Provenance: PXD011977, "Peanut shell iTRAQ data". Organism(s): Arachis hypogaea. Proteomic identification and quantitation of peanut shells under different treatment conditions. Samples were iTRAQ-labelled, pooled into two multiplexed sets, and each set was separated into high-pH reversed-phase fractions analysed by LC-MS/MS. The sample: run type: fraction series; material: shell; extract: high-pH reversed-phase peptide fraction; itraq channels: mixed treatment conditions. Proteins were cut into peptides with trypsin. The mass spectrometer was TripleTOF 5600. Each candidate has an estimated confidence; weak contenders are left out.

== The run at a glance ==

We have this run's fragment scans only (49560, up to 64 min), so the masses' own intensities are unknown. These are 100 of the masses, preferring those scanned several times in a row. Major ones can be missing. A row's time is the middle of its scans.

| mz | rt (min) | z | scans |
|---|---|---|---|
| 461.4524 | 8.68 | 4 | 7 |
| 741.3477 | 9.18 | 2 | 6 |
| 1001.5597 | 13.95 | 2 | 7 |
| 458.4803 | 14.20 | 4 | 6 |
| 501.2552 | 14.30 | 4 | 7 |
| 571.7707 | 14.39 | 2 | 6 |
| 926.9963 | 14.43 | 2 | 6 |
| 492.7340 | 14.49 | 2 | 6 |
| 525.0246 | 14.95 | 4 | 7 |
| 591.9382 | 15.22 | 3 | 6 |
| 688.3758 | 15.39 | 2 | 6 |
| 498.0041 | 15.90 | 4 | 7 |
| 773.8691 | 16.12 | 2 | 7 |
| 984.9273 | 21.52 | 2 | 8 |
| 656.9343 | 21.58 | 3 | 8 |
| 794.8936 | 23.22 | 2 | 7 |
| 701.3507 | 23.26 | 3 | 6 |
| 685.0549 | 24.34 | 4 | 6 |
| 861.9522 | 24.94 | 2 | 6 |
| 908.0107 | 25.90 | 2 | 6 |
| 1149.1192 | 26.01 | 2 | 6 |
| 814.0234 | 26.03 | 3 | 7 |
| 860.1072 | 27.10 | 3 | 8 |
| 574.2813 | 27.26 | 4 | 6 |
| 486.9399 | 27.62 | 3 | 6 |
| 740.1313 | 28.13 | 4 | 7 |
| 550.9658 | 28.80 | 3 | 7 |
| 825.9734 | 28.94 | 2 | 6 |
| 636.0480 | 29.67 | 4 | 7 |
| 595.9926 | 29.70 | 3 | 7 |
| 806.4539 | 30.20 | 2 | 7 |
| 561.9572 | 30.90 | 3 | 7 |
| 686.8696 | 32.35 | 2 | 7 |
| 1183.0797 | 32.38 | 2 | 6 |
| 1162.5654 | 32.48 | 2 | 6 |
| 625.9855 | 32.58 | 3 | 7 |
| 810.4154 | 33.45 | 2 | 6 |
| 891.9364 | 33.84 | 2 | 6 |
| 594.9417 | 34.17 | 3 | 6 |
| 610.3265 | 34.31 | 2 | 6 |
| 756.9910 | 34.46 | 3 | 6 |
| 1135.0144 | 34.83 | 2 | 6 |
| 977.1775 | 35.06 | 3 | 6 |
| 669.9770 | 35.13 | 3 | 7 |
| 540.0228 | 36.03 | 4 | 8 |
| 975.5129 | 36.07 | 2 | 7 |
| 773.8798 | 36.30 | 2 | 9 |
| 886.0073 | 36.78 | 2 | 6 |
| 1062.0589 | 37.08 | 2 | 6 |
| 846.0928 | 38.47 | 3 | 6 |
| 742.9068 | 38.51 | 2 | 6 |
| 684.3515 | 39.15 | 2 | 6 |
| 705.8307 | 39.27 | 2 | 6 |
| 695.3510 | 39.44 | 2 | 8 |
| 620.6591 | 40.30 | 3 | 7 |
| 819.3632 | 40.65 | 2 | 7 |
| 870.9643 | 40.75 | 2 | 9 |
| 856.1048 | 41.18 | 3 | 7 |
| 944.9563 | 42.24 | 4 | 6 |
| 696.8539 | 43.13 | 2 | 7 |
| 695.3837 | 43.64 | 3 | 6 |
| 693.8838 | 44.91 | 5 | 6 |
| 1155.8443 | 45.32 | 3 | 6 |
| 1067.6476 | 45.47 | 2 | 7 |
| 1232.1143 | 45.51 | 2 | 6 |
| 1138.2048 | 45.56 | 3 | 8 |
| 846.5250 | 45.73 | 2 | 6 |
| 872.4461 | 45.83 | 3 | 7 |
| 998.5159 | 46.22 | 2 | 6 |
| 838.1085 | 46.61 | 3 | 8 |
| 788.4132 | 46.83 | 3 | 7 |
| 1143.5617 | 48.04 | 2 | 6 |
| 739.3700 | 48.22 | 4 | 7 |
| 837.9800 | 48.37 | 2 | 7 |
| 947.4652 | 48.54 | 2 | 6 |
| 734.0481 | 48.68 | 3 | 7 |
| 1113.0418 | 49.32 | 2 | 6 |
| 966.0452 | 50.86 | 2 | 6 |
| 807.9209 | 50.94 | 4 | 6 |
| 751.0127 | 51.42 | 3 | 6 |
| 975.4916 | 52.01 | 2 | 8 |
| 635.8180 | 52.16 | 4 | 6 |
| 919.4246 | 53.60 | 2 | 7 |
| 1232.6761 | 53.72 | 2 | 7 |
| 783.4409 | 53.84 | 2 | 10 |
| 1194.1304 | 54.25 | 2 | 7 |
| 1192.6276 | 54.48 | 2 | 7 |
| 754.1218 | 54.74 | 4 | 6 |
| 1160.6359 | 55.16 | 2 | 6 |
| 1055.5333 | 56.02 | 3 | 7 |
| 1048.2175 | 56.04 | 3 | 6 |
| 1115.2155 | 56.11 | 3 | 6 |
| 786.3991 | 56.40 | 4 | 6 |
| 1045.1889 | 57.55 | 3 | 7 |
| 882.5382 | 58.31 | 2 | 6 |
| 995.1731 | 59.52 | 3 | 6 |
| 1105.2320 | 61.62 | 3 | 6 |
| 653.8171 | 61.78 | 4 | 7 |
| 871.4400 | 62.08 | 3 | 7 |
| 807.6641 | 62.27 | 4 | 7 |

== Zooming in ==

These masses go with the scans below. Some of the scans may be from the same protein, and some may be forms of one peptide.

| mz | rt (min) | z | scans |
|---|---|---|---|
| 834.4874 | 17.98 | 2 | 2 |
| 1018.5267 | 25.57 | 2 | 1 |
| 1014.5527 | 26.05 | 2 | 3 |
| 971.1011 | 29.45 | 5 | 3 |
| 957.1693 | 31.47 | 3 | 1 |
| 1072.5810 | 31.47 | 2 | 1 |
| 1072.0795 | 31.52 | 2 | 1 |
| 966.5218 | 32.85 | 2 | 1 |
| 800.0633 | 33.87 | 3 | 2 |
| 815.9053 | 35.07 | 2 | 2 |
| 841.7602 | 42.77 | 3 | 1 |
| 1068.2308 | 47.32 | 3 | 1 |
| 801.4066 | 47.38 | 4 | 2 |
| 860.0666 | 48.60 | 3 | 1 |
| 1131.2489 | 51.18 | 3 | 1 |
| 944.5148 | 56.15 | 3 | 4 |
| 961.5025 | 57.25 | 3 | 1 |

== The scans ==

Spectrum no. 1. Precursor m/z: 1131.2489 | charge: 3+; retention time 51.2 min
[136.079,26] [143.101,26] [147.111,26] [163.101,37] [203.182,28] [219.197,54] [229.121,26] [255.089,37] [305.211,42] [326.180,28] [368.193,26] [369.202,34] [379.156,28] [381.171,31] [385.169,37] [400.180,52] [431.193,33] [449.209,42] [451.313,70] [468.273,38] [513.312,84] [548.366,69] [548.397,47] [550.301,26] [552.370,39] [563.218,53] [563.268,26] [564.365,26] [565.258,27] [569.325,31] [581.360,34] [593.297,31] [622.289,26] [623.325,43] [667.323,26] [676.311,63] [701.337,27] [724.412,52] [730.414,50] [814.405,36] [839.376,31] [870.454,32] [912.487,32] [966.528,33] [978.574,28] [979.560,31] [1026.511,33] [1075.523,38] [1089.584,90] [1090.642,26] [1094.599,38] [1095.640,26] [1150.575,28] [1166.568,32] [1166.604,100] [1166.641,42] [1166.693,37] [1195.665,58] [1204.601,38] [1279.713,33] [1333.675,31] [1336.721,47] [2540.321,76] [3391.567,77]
Possible identities: {"[iTRAQ8plex]-YTPFSTNSAGASFYGLDITGITVGDTK[iTRAQ8plex]": "probable, 90%"}
Fragment assignments: 451.31 is y1 | 552.37 is y2 | 724.41 is y4 | 1094.60 is y8 | 1195.67 is y9 | 468.27 is b1 | 569.33 is b2 | 870.45 is y14-NH3^2+ | 136.08 is imm(Y) | 305.21 is intact tag

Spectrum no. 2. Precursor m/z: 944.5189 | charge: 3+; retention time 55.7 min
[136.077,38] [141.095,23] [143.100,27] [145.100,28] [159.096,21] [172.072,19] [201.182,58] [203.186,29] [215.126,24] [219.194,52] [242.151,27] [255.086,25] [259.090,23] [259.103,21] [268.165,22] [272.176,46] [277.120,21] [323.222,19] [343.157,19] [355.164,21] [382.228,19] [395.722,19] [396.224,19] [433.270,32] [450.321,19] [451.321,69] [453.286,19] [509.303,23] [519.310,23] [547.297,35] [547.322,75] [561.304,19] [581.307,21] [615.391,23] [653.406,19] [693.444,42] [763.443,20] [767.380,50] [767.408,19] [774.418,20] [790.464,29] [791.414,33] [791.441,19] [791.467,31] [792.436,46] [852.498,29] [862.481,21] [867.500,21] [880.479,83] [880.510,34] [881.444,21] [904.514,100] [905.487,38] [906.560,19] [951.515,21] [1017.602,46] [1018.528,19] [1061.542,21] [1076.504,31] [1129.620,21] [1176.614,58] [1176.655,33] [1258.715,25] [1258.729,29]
Possible identities: {"[iTRAQ8plex]-QNPFLLQLIGNLPQEELEK[iTRAQ8plex]": "confident, 99%"}
Fragment assignments: 451.32 is y1 | 693.44 is y3 | 951.52 is y5 | 1176.66 is y7 | 433.27 is b1 | 547.32 is b2 | 791.44 is b4 | 904.51 is b5 | 1017.60 is b6 | 1258.73 is b8 | 1061.54 is y6-H2O | 774.42 is b4-NH3 | 519.31 is a2 | 763.44 is a4 | 355.16 is PQE internal

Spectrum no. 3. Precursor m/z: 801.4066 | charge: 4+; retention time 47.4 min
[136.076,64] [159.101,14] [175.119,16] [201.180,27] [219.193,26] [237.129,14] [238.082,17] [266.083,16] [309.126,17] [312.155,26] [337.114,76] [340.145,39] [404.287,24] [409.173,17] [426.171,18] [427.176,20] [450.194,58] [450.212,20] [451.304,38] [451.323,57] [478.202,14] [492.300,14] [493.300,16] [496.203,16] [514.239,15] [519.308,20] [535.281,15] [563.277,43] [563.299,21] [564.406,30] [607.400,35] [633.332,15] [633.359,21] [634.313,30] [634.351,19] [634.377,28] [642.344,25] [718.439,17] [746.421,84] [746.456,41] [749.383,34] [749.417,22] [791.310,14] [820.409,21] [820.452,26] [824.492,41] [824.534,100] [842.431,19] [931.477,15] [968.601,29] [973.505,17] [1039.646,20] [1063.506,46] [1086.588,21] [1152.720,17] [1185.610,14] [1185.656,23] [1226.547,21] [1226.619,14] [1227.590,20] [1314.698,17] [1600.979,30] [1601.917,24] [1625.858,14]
Possible identities: {"[iTRAQ8plex]-VDNLPENVEATTDVTYDVVPYLK[iTRAQ8plex]": "probable, 90%"}
Fragment assignments: 451.32 is y1 | 564.41 is y2 | 824.53 is y4 | 404.29 is b1 | 519.31 is b2 | 633.36 is b3 | 746.46 is b4 | 1086.59 is b7 | 1185.66 is b8 | 1314.70 is b9 | 718.44 is a4 | 136.08 is imm(Y)

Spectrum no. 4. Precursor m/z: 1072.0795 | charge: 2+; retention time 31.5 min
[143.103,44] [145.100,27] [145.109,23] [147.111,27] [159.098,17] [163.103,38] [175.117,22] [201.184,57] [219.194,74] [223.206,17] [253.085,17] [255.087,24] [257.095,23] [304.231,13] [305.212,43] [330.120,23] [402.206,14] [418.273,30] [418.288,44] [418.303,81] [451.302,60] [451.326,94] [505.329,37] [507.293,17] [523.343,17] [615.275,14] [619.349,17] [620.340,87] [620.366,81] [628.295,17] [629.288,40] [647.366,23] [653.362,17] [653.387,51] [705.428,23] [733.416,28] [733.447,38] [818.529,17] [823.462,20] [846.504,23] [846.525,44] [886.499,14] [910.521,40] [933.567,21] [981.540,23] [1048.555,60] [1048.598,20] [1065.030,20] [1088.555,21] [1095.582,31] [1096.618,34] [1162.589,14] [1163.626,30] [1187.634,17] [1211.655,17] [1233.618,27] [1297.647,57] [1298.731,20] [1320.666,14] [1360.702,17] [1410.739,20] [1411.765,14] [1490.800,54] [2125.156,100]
Possible identities: {"[iTRAQ8plex]-ISDILSDNASGISDK[iTRAQ8plex]": "confident, 99%"}
Fragment assignments: 451.33 is y1 | 653.39 is y3 | 823.46 is y5 | 910.52 is y6 | 981.54 is y7 | 1095.58 is y8 | 1297.65 is y10 | 1410.74 is y11 | 418.30 is b1 | 505.33 is b2 | 620.37 is b3 | 733.45 is b4 | 846.53 is b5 | 933.57 is b6 | 1048.60 is b7 | 1162.59 is b8 | 1233.62 is b9 | 1320.67 is b10 | 1490.80 is b12 | 1360.70 is b11-NH3 | 818.53 is a5 | 305.21 is intact tag | 1411.77 is y11 M+1

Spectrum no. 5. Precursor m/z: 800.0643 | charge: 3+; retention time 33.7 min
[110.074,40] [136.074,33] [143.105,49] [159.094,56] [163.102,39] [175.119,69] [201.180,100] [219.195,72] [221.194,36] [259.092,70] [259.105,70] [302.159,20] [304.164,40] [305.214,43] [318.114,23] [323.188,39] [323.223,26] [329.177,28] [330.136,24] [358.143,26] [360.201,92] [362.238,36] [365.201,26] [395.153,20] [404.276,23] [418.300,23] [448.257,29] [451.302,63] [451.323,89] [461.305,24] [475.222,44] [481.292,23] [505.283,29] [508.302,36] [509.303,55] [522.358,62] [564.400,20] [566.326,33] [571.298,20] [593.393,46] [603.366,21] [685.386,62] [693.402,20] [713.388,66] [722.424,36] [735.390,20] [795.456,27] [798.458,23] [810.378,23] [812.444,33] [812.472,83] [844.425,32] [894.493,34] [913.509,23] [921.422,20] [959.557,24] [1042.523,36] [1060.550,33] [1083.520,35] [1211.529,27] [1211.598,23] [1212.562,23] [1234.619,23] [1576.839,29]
Possible identities: {"[iTRAQ8plex]-GFGFVTM[Oxidation]SSIEEAEAAK[iTRAQ8plex]": "confident, 99%"}
Fragment assignments: 451.32 is y1 | 522.36 is y2 | 593.39 is y3 | 722.42 is y4 | 362.24 is b1 | 509.30 is b2 | 566.33 is b3 | 713.39 is b4 | 812.47 is b5 | 913.51 is b6 | 1060.55 is b7 | 1234.62 is b9 | 1042.52 is b7-H2O | 304.16 is GFV internal | 330.14 is EEA internal | 305.21 is intact tag

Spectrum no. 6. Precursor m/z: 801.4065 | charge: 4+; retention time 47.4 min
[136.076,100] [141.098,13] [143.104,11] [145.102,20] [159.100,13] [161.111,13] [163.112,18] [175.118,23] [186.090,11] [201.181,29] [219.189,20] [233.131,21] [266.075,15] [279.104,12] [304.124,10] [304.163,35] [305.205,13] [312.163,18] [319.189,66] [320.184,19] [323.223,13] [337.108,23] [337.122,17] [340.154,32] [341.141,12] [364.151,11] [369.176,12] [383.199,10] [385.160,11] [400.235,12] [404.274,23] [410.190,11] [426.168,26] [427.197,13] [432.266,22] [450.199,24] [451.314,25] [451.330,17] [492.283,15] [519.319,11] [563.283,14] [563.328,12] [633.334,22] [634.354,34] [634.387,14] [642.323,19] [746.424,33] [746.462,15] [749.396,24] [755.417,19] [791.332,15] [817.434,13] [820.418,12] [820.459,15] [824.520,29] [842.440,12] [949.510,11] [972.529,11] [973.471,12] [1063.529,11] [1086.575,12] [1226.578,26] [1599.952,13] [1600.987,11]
Same precursor as scan 3 and at about the same time. The peaks in common include scan 3's b2, b7, y1 and y4.
Possible identities: {"[iTRAQ8plex]-VDNLPENVEATTDVTYDVVPYLK[iTRAQ8plex]": "probable, 90%"}
Fragment assignments: 451.31 is y1 | 824.52 is y4 | 404.27 is b1 | 519.32 is b2 | 633.33 is b3 | 746.42 is b4 | 972.53 is b6 | 1086.58 is b7 | 341.14 is PEN internal | 136.08 is imm(Y)

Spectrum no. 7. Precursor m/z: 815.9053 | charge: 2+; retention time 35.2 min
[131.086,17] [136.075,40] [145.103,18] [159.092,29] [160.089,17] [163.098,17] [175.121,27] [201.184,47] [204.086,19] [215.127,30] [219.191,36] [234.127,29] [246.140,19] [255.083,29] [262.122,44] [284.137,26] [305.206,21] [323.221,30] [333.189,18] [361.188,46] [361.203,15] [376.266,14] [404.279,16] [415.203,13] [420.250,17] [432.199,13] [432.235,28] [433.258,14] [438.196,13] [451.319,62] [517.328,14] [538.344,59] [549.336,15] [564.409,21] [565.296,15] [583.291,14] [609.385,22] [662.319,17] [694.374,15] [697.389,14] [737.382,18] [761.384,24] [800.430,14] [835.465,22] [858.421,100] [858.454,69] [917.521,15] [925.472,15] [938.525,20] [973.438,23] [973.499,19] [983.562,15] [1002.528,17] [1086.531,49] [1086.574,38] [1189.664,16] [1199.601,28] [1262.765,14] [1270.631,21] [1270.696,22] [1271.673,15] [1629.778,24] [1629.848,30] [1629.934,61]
Possible identities: {"NFVAILDPVTGEAER": "confident, 99%"}
Fragment assignments: 175.12 is y1 | 662.32 is y6 | 761.38 is y7 | 858.42 is y8 | 973.44 is y9 | 1086.53 is y10 | 1199.60 is y11 | 1270.63 is y12 | 262.12 is b2 | 361.19 is b3 | 432.24 is b4 | 415.20 is b4-NH3 | 234.13 is a2 | 333.19 is a3

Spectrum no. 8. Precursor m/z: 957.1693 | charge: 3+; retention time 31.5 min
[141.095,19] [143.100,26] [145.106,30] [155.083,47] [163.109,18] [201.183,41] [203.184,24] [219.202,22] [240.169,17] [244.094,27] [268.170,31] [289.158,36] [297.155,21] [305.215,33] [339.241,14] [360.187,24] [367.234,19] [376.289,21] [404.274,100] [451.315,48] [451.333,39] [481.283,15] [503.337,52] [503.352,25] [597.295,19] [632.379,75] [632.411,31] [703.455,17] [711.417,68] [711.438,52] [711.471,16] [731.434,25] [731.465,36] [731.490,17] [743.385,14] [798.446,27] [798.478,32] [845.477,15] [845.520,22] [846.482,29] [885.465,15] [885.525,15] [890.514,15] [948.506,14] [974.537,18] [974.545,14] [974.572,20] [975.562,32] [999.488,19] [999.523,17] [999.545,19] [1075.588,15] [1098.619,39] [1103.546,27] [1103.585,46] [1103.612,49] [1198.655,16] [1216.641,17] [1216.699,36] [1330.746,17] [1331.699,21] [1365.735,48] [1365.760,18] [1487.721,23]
Possible identities: {"[iTRAQ8plex]-VVEVNEELNSSPGLVNSSPYK[iTRAQ8plex]": "confident, 99%"}
Fragment assignments: 451.32 is y1 | 711.44 is y3 | 798.48 is y4 | 885.53 is y5 | 999.55 is y6 | 1098.62 is y7 | 1365.76 is y10 | 948.51 is y15^2+ | 404.27 is b1 | 503.35 is b2 | 632.38 is b3 | 731.47 is b4 | 845.52 is b5 | 974.55 is b6 | 1103.59 is b7 | 1216.70 is b8 | 1330.75 is b9 | 1198.66 is b8-H2O | 1487.72 is b11-NH3 | 376.29 is a1 | 1075.59 is a7 | 268.17 is PGL internal | 367.23 is PGLV internal | 481.28 is PGLVN internal | 305.22 is intact tag

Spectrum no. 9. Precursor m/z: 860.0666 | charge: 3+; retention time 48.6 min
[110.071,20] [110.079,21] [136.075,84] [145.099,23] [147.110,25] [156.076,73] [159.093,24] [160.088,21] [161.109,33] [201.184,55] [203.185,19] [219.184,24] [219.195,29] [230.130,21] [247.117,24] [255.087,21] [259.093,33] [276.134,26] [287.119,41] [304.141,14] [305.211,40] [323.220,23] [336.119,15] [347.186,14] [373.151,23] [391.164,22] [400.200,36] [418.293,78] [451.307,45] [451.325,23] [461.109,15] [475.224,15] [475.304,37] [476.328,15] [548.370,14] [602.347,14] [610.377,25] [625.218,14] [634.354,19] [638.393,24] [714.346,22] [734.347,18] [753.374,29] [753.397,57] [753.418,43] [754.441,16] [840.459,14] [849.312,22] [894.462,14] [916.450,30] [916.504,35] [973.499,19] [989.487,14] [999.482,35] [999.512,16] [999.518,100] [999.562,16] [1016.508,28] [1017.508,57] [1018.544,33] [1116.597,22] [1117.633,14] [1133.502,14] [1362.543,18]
Possible identities: {"[iTRAQ8plex]-LGYDYTVVNN[Deamidated]DDDFQLLMH picked at isotope +1": "possible, 50%", "[iTRAQ8plex]-LGYDYTVVN[Deamidated]NDDDFQLLMH picked at isotope +1": "unlikely, 25%", "[iTRAQ8plex]-LGYDYTVVNNDDDFQLLMH picked at isotope +2": "unlikely, 15%"}
The extra dalton could be deamidation or an isotope peak.
Fragment assignments under the best match: 156.08 is y1 | 287.12 is y2 | 400.20 is y3 | 1133.50 is y9 | 1362.54 is y11 | 418.29 is b1 | 475.30 is b2 | 638.39 is b3 | 753.42 is b4 | 916.45 is b5 | 1017.51 is b6 | 1116.60 is b7 | 999.51 is b6-H2O | 610.38 is a3 | 336.12 is GYD internal | 391.16 is DFQ internal | 461.11 is N[Deamidated]DDD internal | 110.07 is imm(H) | 136.08 is imm(Y) | 305.21 is intact tag

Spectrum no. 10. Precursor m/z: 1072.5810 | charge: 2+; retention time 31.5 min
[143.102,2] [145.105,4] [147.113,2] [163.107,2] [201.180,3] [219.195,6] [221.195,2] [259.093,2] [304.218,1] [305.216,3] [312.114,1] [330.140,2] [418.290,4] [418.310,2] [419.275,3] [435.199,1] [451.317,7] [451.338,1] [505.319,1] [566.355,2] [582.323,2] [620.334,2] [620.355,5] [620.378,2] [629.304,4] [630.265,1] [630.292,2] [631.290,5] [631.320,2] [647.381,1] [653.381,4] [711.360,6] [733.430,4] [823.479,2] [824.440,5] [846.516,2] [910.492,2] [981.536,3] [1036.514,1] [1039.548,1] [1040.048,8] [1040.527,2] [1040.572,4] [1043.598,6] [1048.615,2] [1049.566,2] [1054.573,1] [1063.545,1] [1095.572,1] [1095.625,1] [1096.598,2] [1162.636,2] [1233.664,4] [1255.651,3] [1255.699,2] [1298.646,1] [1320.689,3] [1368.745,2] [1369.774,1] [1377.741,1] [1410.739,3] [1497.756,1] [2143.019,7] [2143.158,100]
Possible identities: {"[iTRAQ8plex]-ISDILSDNASGISDK[iTRAQ8plex] picked at isotope +1": "confident, 99%"}
Fragment assignments: 451.32 is y1 | 566.36 is y2 | 653.38 is y3 | 823.48 is y5 | 910.49 is y6 | 981.54 is y7 | 1095.57 is y8 | 1410.74 is y11 | 418.29 is b1 | 505.32 is b2 | 620.36 is b3 | 733.43 is b4 | 846.52 is b5 | 1048.62 is b7 | 1162.64 is b8 | 1233.66 is b9 | 1320.69 is b10 | 1377.74 is b11 | 1063.55 is precursor-NH3^2+ | 2143.16 is precursor | 330.14 is NASG internal | 305.22 is intact tag

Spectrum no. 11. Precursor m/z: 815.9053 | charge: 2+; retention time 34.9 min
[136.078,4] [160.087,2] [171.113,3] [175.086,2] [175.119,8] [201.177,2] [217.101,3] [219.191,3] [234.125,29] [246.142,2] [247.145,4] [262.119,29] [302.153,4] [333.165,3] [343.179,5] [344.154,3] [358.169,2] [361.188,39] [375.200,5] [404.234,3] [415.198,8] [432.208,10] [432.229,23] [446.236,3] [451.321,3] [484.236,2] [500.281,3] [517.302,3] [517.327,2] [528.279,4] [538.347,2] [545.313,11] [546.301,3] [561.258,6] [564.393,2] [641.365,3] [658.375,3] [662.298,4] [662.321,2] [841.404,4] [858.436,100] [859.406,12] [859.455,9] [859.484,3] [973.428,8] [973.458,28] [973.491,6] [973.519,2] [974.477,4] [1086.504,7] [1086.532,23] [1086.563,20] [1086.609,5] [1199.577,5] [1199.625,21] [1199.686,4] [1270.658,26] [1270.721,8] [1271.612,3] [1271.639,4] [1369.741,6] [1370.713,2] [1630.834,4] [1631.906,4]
Same precursor as scan 7 and at about the same time. Recurring here: scan 7's b4, y1, y6, y8, y9, y10, y11 and y12.
Possible identities: {"NFVAILDPVTGEAER": "confident, 99%"}
Fragment assignments: 175.12 is y1 | 375.20 is y3 | 561.26 is y5 | 662.32 is y6 | 858.44 is y8 | 973.46 is y9 | 1086.53 is y10 | 1199.63 is y11 | 1270.66 is y12 | 1369.74 is y13 | 262.12 is b2 | 361.19 is b3 | 432.23 is b4 | 545.31 is b5 | 358.17 is y3-NH3 | 841.40 is y8-NH3 | 343.18 is b3-H2O | 344.15 is b3-NH3 | 415.20 is b4-NH3 | 528.28 is b5-NH3 | 641.37 is b6-NH3 | 234.13 is a2 | 404.23 is a4 | 1630.83 is precursor | 171.11 is VA internal | 247.15 is FV internal | 484.24 is PVTGE internal | 974.48 is y9 M+1

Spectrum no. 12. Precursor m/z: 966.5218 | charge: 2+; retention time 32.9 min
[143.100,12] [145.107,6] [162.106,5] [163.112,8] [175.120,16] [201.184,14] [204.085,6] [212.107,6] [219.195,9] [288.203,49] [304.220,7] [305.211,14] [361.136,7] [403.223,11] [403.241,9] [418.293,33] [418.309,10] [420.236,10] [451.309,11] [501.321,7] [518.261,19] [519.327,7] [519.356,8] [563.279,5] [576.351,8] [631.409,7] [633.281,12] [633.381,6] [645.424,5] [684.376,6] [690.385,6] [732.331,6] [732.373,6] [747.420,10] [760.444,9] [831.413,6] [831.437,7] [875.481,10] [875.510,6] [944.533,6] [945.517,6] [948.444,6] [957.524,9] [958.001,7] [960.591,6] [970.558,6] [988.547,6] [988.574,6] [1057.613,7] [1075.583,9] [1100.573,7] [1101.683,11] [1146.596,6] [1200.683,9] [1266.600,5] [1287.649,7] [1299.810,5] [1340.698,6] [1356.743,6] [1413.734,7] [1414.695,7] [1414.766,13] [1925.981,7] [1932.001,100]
Possible identities: {"[iTRAQ8plex]-LTGGNQLLVVDDDLR": "confident, 99%"}
Fragment assignments: 175.12 is y1 | 288.20 is y2 | 403.22 is y3 | 518.26 is y4 | 633.28 is y5 | 732.37 is y6 | 831.41 is y7 | 944.53 is y8 | 1057.61 is y9 | 1356.74 is y12 | 1413.73 is y13 | 418.29 is b1 | 519.36 is b2 | 576.35 is b3 | 633.38 is b4 | 747.42 is b5 | 875.48 is b6 | 988.57 is b7 | 1101.68 is b8 | 1200.68 is b9 | 1299.81 is b10 | 1414.77 is b11 | 501.32 is b2-H2O | 970.56 is b7-H2O | 960.59 is a7 | 957.52 is precursor-H2O^2+ | 958.00 is precursor-NH3^2+ | 305.21 is intact tag

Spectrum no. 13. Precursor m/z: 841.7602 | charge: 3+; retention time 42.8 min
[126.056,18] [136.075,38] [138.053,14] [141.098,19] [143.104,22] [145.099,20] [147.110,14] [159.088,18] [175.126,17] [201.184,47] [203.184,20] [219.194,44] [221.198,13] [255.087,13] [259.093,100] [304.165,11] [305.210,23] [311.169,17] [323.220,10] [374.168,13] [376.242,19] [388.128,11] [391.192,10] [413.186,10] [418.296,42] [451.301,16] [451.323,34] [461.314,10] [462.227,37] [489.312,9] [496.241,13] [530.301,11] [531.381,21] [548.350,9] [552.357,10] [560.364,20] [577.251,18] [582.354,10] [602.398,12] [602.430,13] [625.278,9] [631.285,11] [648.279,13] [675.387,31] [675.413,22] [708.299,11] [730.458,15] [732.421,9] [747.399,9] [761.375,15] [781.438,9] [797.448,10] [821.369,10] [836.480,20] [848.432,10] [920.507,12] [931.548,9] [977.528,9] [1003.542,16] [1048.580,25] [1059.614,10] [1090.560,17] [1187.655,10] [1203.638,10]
Possible identities: {"[iTRAQ8plex]-ALADPFEYEAYIEQQK[iTRAQ8plex]": "probable, 90%"}
Fragment assignments: 451.32 is y1 | 836.48 is y4 | 376.24 is b1 | 560.36 is b3 | 675.39 is b4 | 1048.58 is b7 | 931.55 is y5-H2O | 136.08 is imm(Y) | 305.21 is intact tag

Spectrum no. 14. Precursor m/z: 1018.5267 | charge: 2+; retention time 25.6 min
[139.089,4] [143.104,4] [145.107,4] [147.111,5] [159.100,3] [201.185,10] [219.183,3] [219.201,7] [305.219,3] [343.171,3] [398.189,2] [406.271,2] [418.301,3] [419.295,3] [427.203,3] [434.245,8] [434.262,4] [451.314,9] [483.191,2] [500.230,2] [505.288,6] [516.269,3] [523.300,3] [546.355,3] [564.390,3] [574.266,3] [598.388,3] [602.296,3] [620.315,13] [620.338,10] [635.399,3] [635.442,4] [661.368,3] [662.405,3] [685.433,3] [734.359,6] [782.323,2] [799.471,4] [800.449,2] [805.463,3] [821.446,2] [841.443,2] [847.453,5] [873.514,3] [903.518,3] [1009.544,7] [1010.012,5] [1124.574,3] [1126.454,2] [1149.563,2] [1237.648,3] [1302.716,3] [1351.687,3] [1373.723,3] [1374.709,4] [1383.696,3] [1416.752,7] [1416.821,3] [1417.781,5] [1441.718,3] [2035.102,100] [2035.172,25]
Possible identities: {"[iTRAQ8plex]-EAN[Deamidated]NLYNLNSFK[iTRAQ8plex]": "confident, 98%"}
Fragment assignments: 451.31 is y1 | 598.39 is y2 | 685.43 is y3 | 799.47 is y4 | 1302.72 is y8 | 1416.75 is y9 | 434.26 is b1 | 505.29 is b2 | 620.32 is b3 | 734.36 is b4 | 847.45 is b5 | 1124.57 is b7 | 1237.65 is b8 | 1351.69 is b9 | 602.30 is b3-H2O | 406.27 is a1 | 1009.54 is precursor-H2O^2+ | 1010.01 is precursor-NH3^2+ | 305.22 is intact tag

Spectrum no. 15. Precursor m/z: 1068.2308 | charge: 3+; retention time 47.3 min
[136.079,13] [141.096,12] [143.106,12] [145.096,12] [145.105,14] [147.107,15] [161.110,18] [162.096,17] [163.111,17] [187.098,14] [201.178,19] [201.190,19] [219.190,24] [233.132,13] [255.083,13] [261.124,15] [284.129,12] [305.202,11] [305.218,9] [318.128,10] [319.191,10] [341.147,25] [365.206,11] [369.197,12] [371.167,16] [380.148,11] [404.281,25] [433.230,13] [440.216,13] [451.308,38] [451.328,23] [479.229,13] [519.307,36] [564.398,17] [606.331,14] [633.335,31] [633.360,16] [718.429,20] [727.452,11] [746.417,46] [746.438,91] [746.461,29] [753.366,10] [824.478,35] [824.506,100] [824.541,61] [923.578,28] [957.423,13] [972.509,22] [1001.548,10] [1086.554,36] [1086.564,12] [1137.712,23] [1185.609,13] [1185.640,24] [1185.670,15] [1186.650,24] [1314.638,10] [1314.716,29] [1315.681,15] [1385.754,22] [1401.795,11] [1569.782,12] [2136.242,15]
The same neutral mass as scan 3, in a different charge state and at about the same time. Shared peaks include that scan's b1, b2, b3, b7, b8, b9, y1 and y2.
Possible identities: {"[iTRAQ8plex]-VDNLPENVEATTDVTYDVVPYLK[iTRAQ8plex]": "confident, 99%"}
Fragment assignments: 451.33 is y1 | 564.40 is y2 | 727.45 is y3 | 824.51 is y4 | 923.58 is y5 | 1137.71 is y7 | 1401.80 is y9 | 404.28 is b1 | 519.31 is b2 | 633.36 is b3 | 746.44 is b4 | 972.51 is b6 | 1086.56 is b7 | 1185.64 is b8 | 1314.72 is b9 | 1385.75 is b10 | 1569.78 is b12-H2O | 318.13 is TTD internal | 341.15 is PEN internal | 380.15 is TYD internal | 440.22 is DNLP internal | 1186.65 is b8 M+1

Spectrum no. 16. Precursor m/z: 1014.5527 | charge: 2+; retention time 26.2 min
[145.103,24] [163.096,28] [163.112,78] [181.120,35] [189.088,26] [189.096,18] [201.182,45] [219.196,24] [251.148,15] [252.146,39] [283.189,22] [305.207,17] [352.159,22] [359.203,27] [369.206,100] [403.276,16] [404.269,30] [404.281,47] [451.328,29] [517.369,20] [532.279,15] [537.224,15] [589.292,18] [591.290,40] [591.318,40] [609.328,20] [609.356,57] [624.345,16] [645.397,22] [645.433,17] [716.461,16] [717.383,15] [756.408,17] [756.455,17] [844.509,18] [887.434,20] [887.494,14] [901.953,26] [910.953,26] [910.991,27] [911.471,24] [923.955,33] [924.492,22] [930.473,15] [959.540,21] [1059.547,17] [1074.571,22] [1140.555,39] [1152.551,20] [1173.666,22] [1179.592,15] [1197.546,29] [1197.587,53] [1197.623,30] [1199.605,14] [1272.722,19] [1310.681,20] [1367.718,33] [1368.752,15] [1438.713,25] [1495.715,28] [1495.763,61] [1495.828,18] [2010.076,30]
Possible identities: {"[iTRAQ8plex]-VLQAQDDVVSSMK[iTRAQ8plex]": "probable, 90%"}
Fragment assignments: 451.33 is y1 | 756.41 is y4 | 404.28 is b1 | 517.37 is b2 | 645.43 is b3 | 716.46 is b4 | 844.51 is b5 | 959.54 is b6 | 1074.57 is b7 | 1173.67 is b8 | 1272.72 is b9 | 305.21 is intact tag

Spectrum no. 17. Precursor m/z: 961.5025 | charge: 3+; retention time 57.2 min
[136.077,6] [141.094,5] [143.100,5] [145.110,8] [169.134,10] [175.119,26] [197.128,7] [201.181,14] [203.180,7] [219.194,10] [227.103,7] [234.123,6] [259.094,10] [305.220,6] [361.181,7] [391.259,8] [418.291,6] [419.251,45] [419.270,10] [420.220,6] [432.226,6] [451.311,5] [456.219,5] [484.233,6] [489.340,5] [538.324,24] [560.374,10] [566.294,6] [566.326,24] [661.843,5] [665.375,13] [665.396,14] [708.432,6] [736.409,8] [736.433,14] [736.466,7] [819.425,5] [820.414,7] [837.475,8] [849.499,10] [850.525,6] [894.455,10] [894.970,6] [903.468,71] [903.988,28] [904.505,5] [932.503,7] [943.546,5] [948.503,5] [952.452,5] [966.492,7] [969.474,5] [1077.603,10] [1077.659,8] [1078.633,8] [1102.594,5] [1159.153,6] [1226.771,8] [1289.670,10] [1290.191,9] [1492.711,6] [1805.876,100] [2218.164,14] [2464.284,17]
Possible identities: {"[iTRAQ8plex]-NFVAILDPVTGEAEREYWSLLR": "probable, 90%"}
Fragment assignments: 175.12 is y1 | 837.48 is y6 | 966.49 is y7 | 661.84 is y10^2+ | 1805.88 is y15 | 903.47 is y15^2+ | 2218.16 is y19 | 1159.15 is y20^2+ | 2464.28 is y21 | 419.25 is b1 | 566.33 is b2 | 665.40 is b3 | 736.43 is b4 | 849.50 is b5 | 1077.60 is b7 | 819.43 is y6-H2O | 820.41 is y6-NH3 | 948.50 is y7-H2O | 894.46 is y15-H2O^2+ | 894.97 is y15-NH3^2+ | 952.45 is y16-NH3^2+ | 1289.67 is b20-NH3^2+ | 391.26 is a1 | 538.32 is a2 | 708.43 is a4 | 169.13 is PV-CO internal | 197.13 is PV internal | 484.23 is PVTGE internal | 136.08 is imm(Y) | 1290.19 is b20-NH3^2+ M+1

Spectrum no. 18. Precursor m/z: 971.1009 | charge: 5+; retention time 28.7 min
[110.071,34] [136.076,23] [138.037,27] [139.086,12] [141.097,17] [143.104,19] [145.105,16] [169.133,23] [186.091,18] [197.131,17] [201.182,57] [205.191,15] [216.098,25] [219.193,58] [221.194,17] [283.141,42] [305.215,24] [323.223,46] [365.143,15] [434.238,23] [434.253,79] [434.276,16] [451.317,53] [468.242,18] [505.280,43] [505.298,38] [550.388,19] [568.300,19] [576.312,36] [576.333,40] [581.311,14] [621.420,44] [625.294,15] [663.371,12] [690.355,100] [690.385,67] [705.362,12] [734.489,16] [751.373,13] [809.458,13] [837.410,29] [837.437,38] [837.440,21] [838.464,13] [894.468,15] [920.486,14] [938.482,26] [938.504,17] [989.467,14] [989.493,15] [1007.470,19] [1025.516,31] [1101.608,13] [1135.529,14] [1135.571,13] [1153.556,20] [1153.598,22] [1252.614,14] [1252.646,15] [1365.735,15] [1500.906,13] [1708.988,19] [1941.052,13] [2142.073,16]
Possible identities: none found

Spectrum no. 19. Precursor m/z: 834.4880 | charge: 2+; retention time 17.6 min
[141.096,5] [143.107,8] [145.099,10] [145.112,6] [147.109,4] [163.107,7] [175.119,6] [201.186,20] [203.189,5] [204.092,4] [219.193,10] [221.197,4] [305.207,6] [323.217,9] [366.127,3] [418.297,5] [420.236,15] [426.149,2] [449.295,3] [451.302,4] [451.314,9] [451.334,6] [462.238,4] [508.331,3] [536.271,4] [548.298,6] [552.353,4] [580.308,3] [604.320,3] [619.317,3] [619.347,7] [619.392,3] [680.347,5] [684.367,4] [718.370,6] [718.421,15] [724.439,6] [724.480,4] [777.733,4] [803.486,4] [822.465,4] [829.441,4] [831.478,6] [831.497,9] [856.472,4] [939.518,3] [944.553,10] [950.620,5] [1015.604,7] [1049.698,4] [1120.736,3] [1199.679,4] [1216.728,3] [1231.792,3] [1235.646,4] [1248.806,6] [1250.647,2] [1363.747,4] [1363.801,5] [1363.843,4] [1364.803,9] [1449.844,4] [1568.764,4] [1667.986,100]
Possible identities: {"[iTRAQ8plex]-DQAVLLATTK[iTRAQ8plex]": "confident, 99%"}
Fragment assignments: 451.31 is y1 | 552.35 is y2 | 724.44 is y4 | 950.62 is y6 | 1049.70 is y7 | 1120.74 is y8 | 1248.81 is y9 | 420.24 is b1 | 548.30 is b2 | 619.35 is b3 | 718.42 is b4 | 831.50 is b5 | 944.55 is b6 | 1015.60 is b7 | 1231.79 is y9-NH3 | 1199.68 is b9-H2O | 803.49 is a5

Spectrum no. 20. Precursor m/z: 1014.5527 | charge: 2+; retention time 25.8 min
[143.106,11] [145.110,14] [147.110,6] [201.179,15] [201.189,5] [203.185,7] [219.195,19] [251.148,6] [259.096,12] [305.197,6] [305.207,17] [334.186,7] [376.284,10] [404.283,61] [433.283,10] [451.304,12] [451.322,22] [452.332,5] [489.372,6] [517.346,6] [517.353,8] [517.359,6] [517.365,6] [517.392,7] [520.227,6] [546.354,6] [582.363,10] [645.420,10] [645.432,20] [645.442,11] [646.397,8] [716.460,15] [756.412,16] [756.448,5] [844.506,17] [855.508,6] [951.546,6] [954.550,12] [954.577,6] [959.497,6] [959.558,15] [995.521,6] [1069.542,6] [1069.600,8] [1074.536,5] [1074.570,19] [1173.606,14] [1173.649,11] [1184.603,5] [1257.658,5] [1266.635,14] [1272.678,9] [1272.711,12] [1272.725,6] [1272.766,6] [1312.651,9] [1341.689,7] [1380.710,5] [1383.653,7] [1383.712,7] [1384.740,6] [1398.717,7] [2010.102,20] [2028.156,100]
The same precursor as scan 16 and at about the same time. Shared peaks include scan 16's b4, b5, b6, b7, b8, b9, y1 and y4.
Possible identities: {"[iTRAQ8plex]-VLQAQDDVVSSMK[iTRAQ8plex]": "confident, 99%"}
Fragment assignments: 451.32 is y1 | 582.36 is y2 | 756.41 is y4 | 855.51 is y5 | 954.55 is y6 | 1069.60 is y7 | 1184.60 is y8 | 1312.65 is y9 | 1383.71 is y10 | 404.28 is b1 | 517.37 is b2 | 645.42 is b3 | 716.46 is b4 | 844.51 is b5 | 959.56 is b6 | 1074.57 is b7 | 1173.65 is b8 | 1272.71 is b9 | 1341.69 is b10-H2O | 376.28 is a1 | 489.37 is a2 | 305.21 is intact tag | 452.33 is y1 M+1

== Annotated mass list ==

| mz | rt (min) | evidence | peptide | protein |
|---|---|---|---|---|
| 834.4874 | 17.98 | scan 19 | [iTRAQ8plex]-DQAVLLATTK[iTRAQ8plex] | Ribosomal eL28/Mak16 domain-containing protein (A0A445CFG7) |
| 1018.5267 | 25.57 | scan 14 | [iTRAQ8plex]-EAN[Deamidated]NLYNLNSFK[iTRAQ8plex] | Ribosomal eL28/Mak16 domain-containing protein (A0A445CFG7) |
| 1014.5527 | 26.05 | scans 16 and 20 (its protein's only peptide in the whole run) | [iTRAQ8plex]-VLQAQDDVVSSMK[iTRAQ8plex] | a variant or close relative of V-type proton ATPase subunit E (A0A445EIJ9) (rests on one peptide) |
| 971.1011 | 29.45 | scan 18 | unknown | - |
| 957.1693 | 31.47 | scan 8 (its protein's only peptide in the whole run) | [iTRAQ8plex]-VVEVNEELNSSPGLVNSSPYK[iTRAQ8plex] | Glycine cleavage system H protein (A0A445DHE6) (rests on one peptide) |
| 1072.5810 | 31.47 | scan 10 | [iTRAQ8plex]-ISDILSDNASGISDK[iTRAQ8plex] picked at isotope +1 | Glycosyltransferase (A0A444ZVQ8) |
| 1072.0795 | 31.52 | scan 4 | [iTRAQ8plex]-ISDILSDNASGISDK[iTRAQ8plex] | Glycosyltransferase (A0A444ZVQ8) |
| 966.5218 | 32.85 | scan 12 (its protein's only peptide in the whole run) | [iTRAQ8plex]-LTGGNQLLVVDDDLR | Anaphase-promoting complex subunit 10 (A0A445BZM3) (rests on one peptide) |
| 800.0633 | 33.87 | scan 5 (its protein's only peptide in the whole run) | [iTRAQ8plex]-GFGFVTM[Oxidation]SSIEEAEAAK[iTRAQ8plex] | RRM domain-containing protein (A0A445E6X1) (rests on one peptide) |
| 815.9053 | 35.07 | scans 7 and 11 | NFVAILDPVTGEAER | La protein (A0A444X700) |
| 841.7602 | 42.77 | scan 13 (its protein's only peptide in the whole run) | [iTRAQ8plex]-ALADPFEYEAYIEQQK[iTRAQ8plex] | Nucleolar protein (A0A444XRL8) (rests on one peptide) |
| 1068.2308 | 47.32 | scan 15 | [iTRAQ8plex]-VDNLPENVEATTDVTYDVVPYLK[iTRAQ8plex] | a variant or close relative of Glycosyltransferase (A0A444ZVQ8) |
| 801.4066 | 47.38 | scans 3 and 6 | [iTRAQ8plex]-VDNLPENVEATTDVTYDVVPYLK[iTRAQ8plex] | a variant or close relative of Glycosyltransferase (A0A444ZVQ8) |
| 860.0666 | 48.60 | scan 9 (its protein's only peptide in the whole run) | [iTRAQ8plex]-LGYDYTVVNN[Deamidated]DDDFQLLMH picked at isotope +1 (uncertain) | Threonine dehydratase (A0A445E735) (rests on one peptide) |
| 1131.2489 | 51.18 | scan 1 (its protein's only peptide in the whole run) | [iTRAQ8plex]-YTPFSTNSAGASFYGLDITGITVGDTK[iTRAQ8plex] | Peptidase A1 domain-containing protein (A0A445EWU3) (rests on one peptide) |
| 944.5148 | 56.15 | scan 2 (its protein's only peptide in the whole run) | [iTRAQ8plex]-QNPFLLQLIGNLPQEELEK[iTRAQ8plex] | Peptide methionine sulfoxide reductase A5 (A0A444ZT26) (rests on one peptide) |
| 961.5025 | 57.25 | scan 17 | [iTRAQ8plex]-NFVAILDPVTGEAEREYWSLLR | La protein (A0A444X700) |

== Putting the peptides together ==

- Scans 3, 4, 6, 10 and 15: 2 peptides of Glycosyltransferase (Ahy_B03g062857, A0A444ZVQ8) or of its close relatives.
- Scans 7, 11 and 17: 2 peptides of La protein (Ahy_B10g104983, A0A444X700). These scans cover residues 402-423 of its 468 residues.
- Scans 14 and 19: 2 peptides of Ribosomal eL28/Mak16 domain-containing protein (Ahy_A07g036178, A0A445CFG7). These scans cover residues 59-70 and 88-97 of its 173 residues.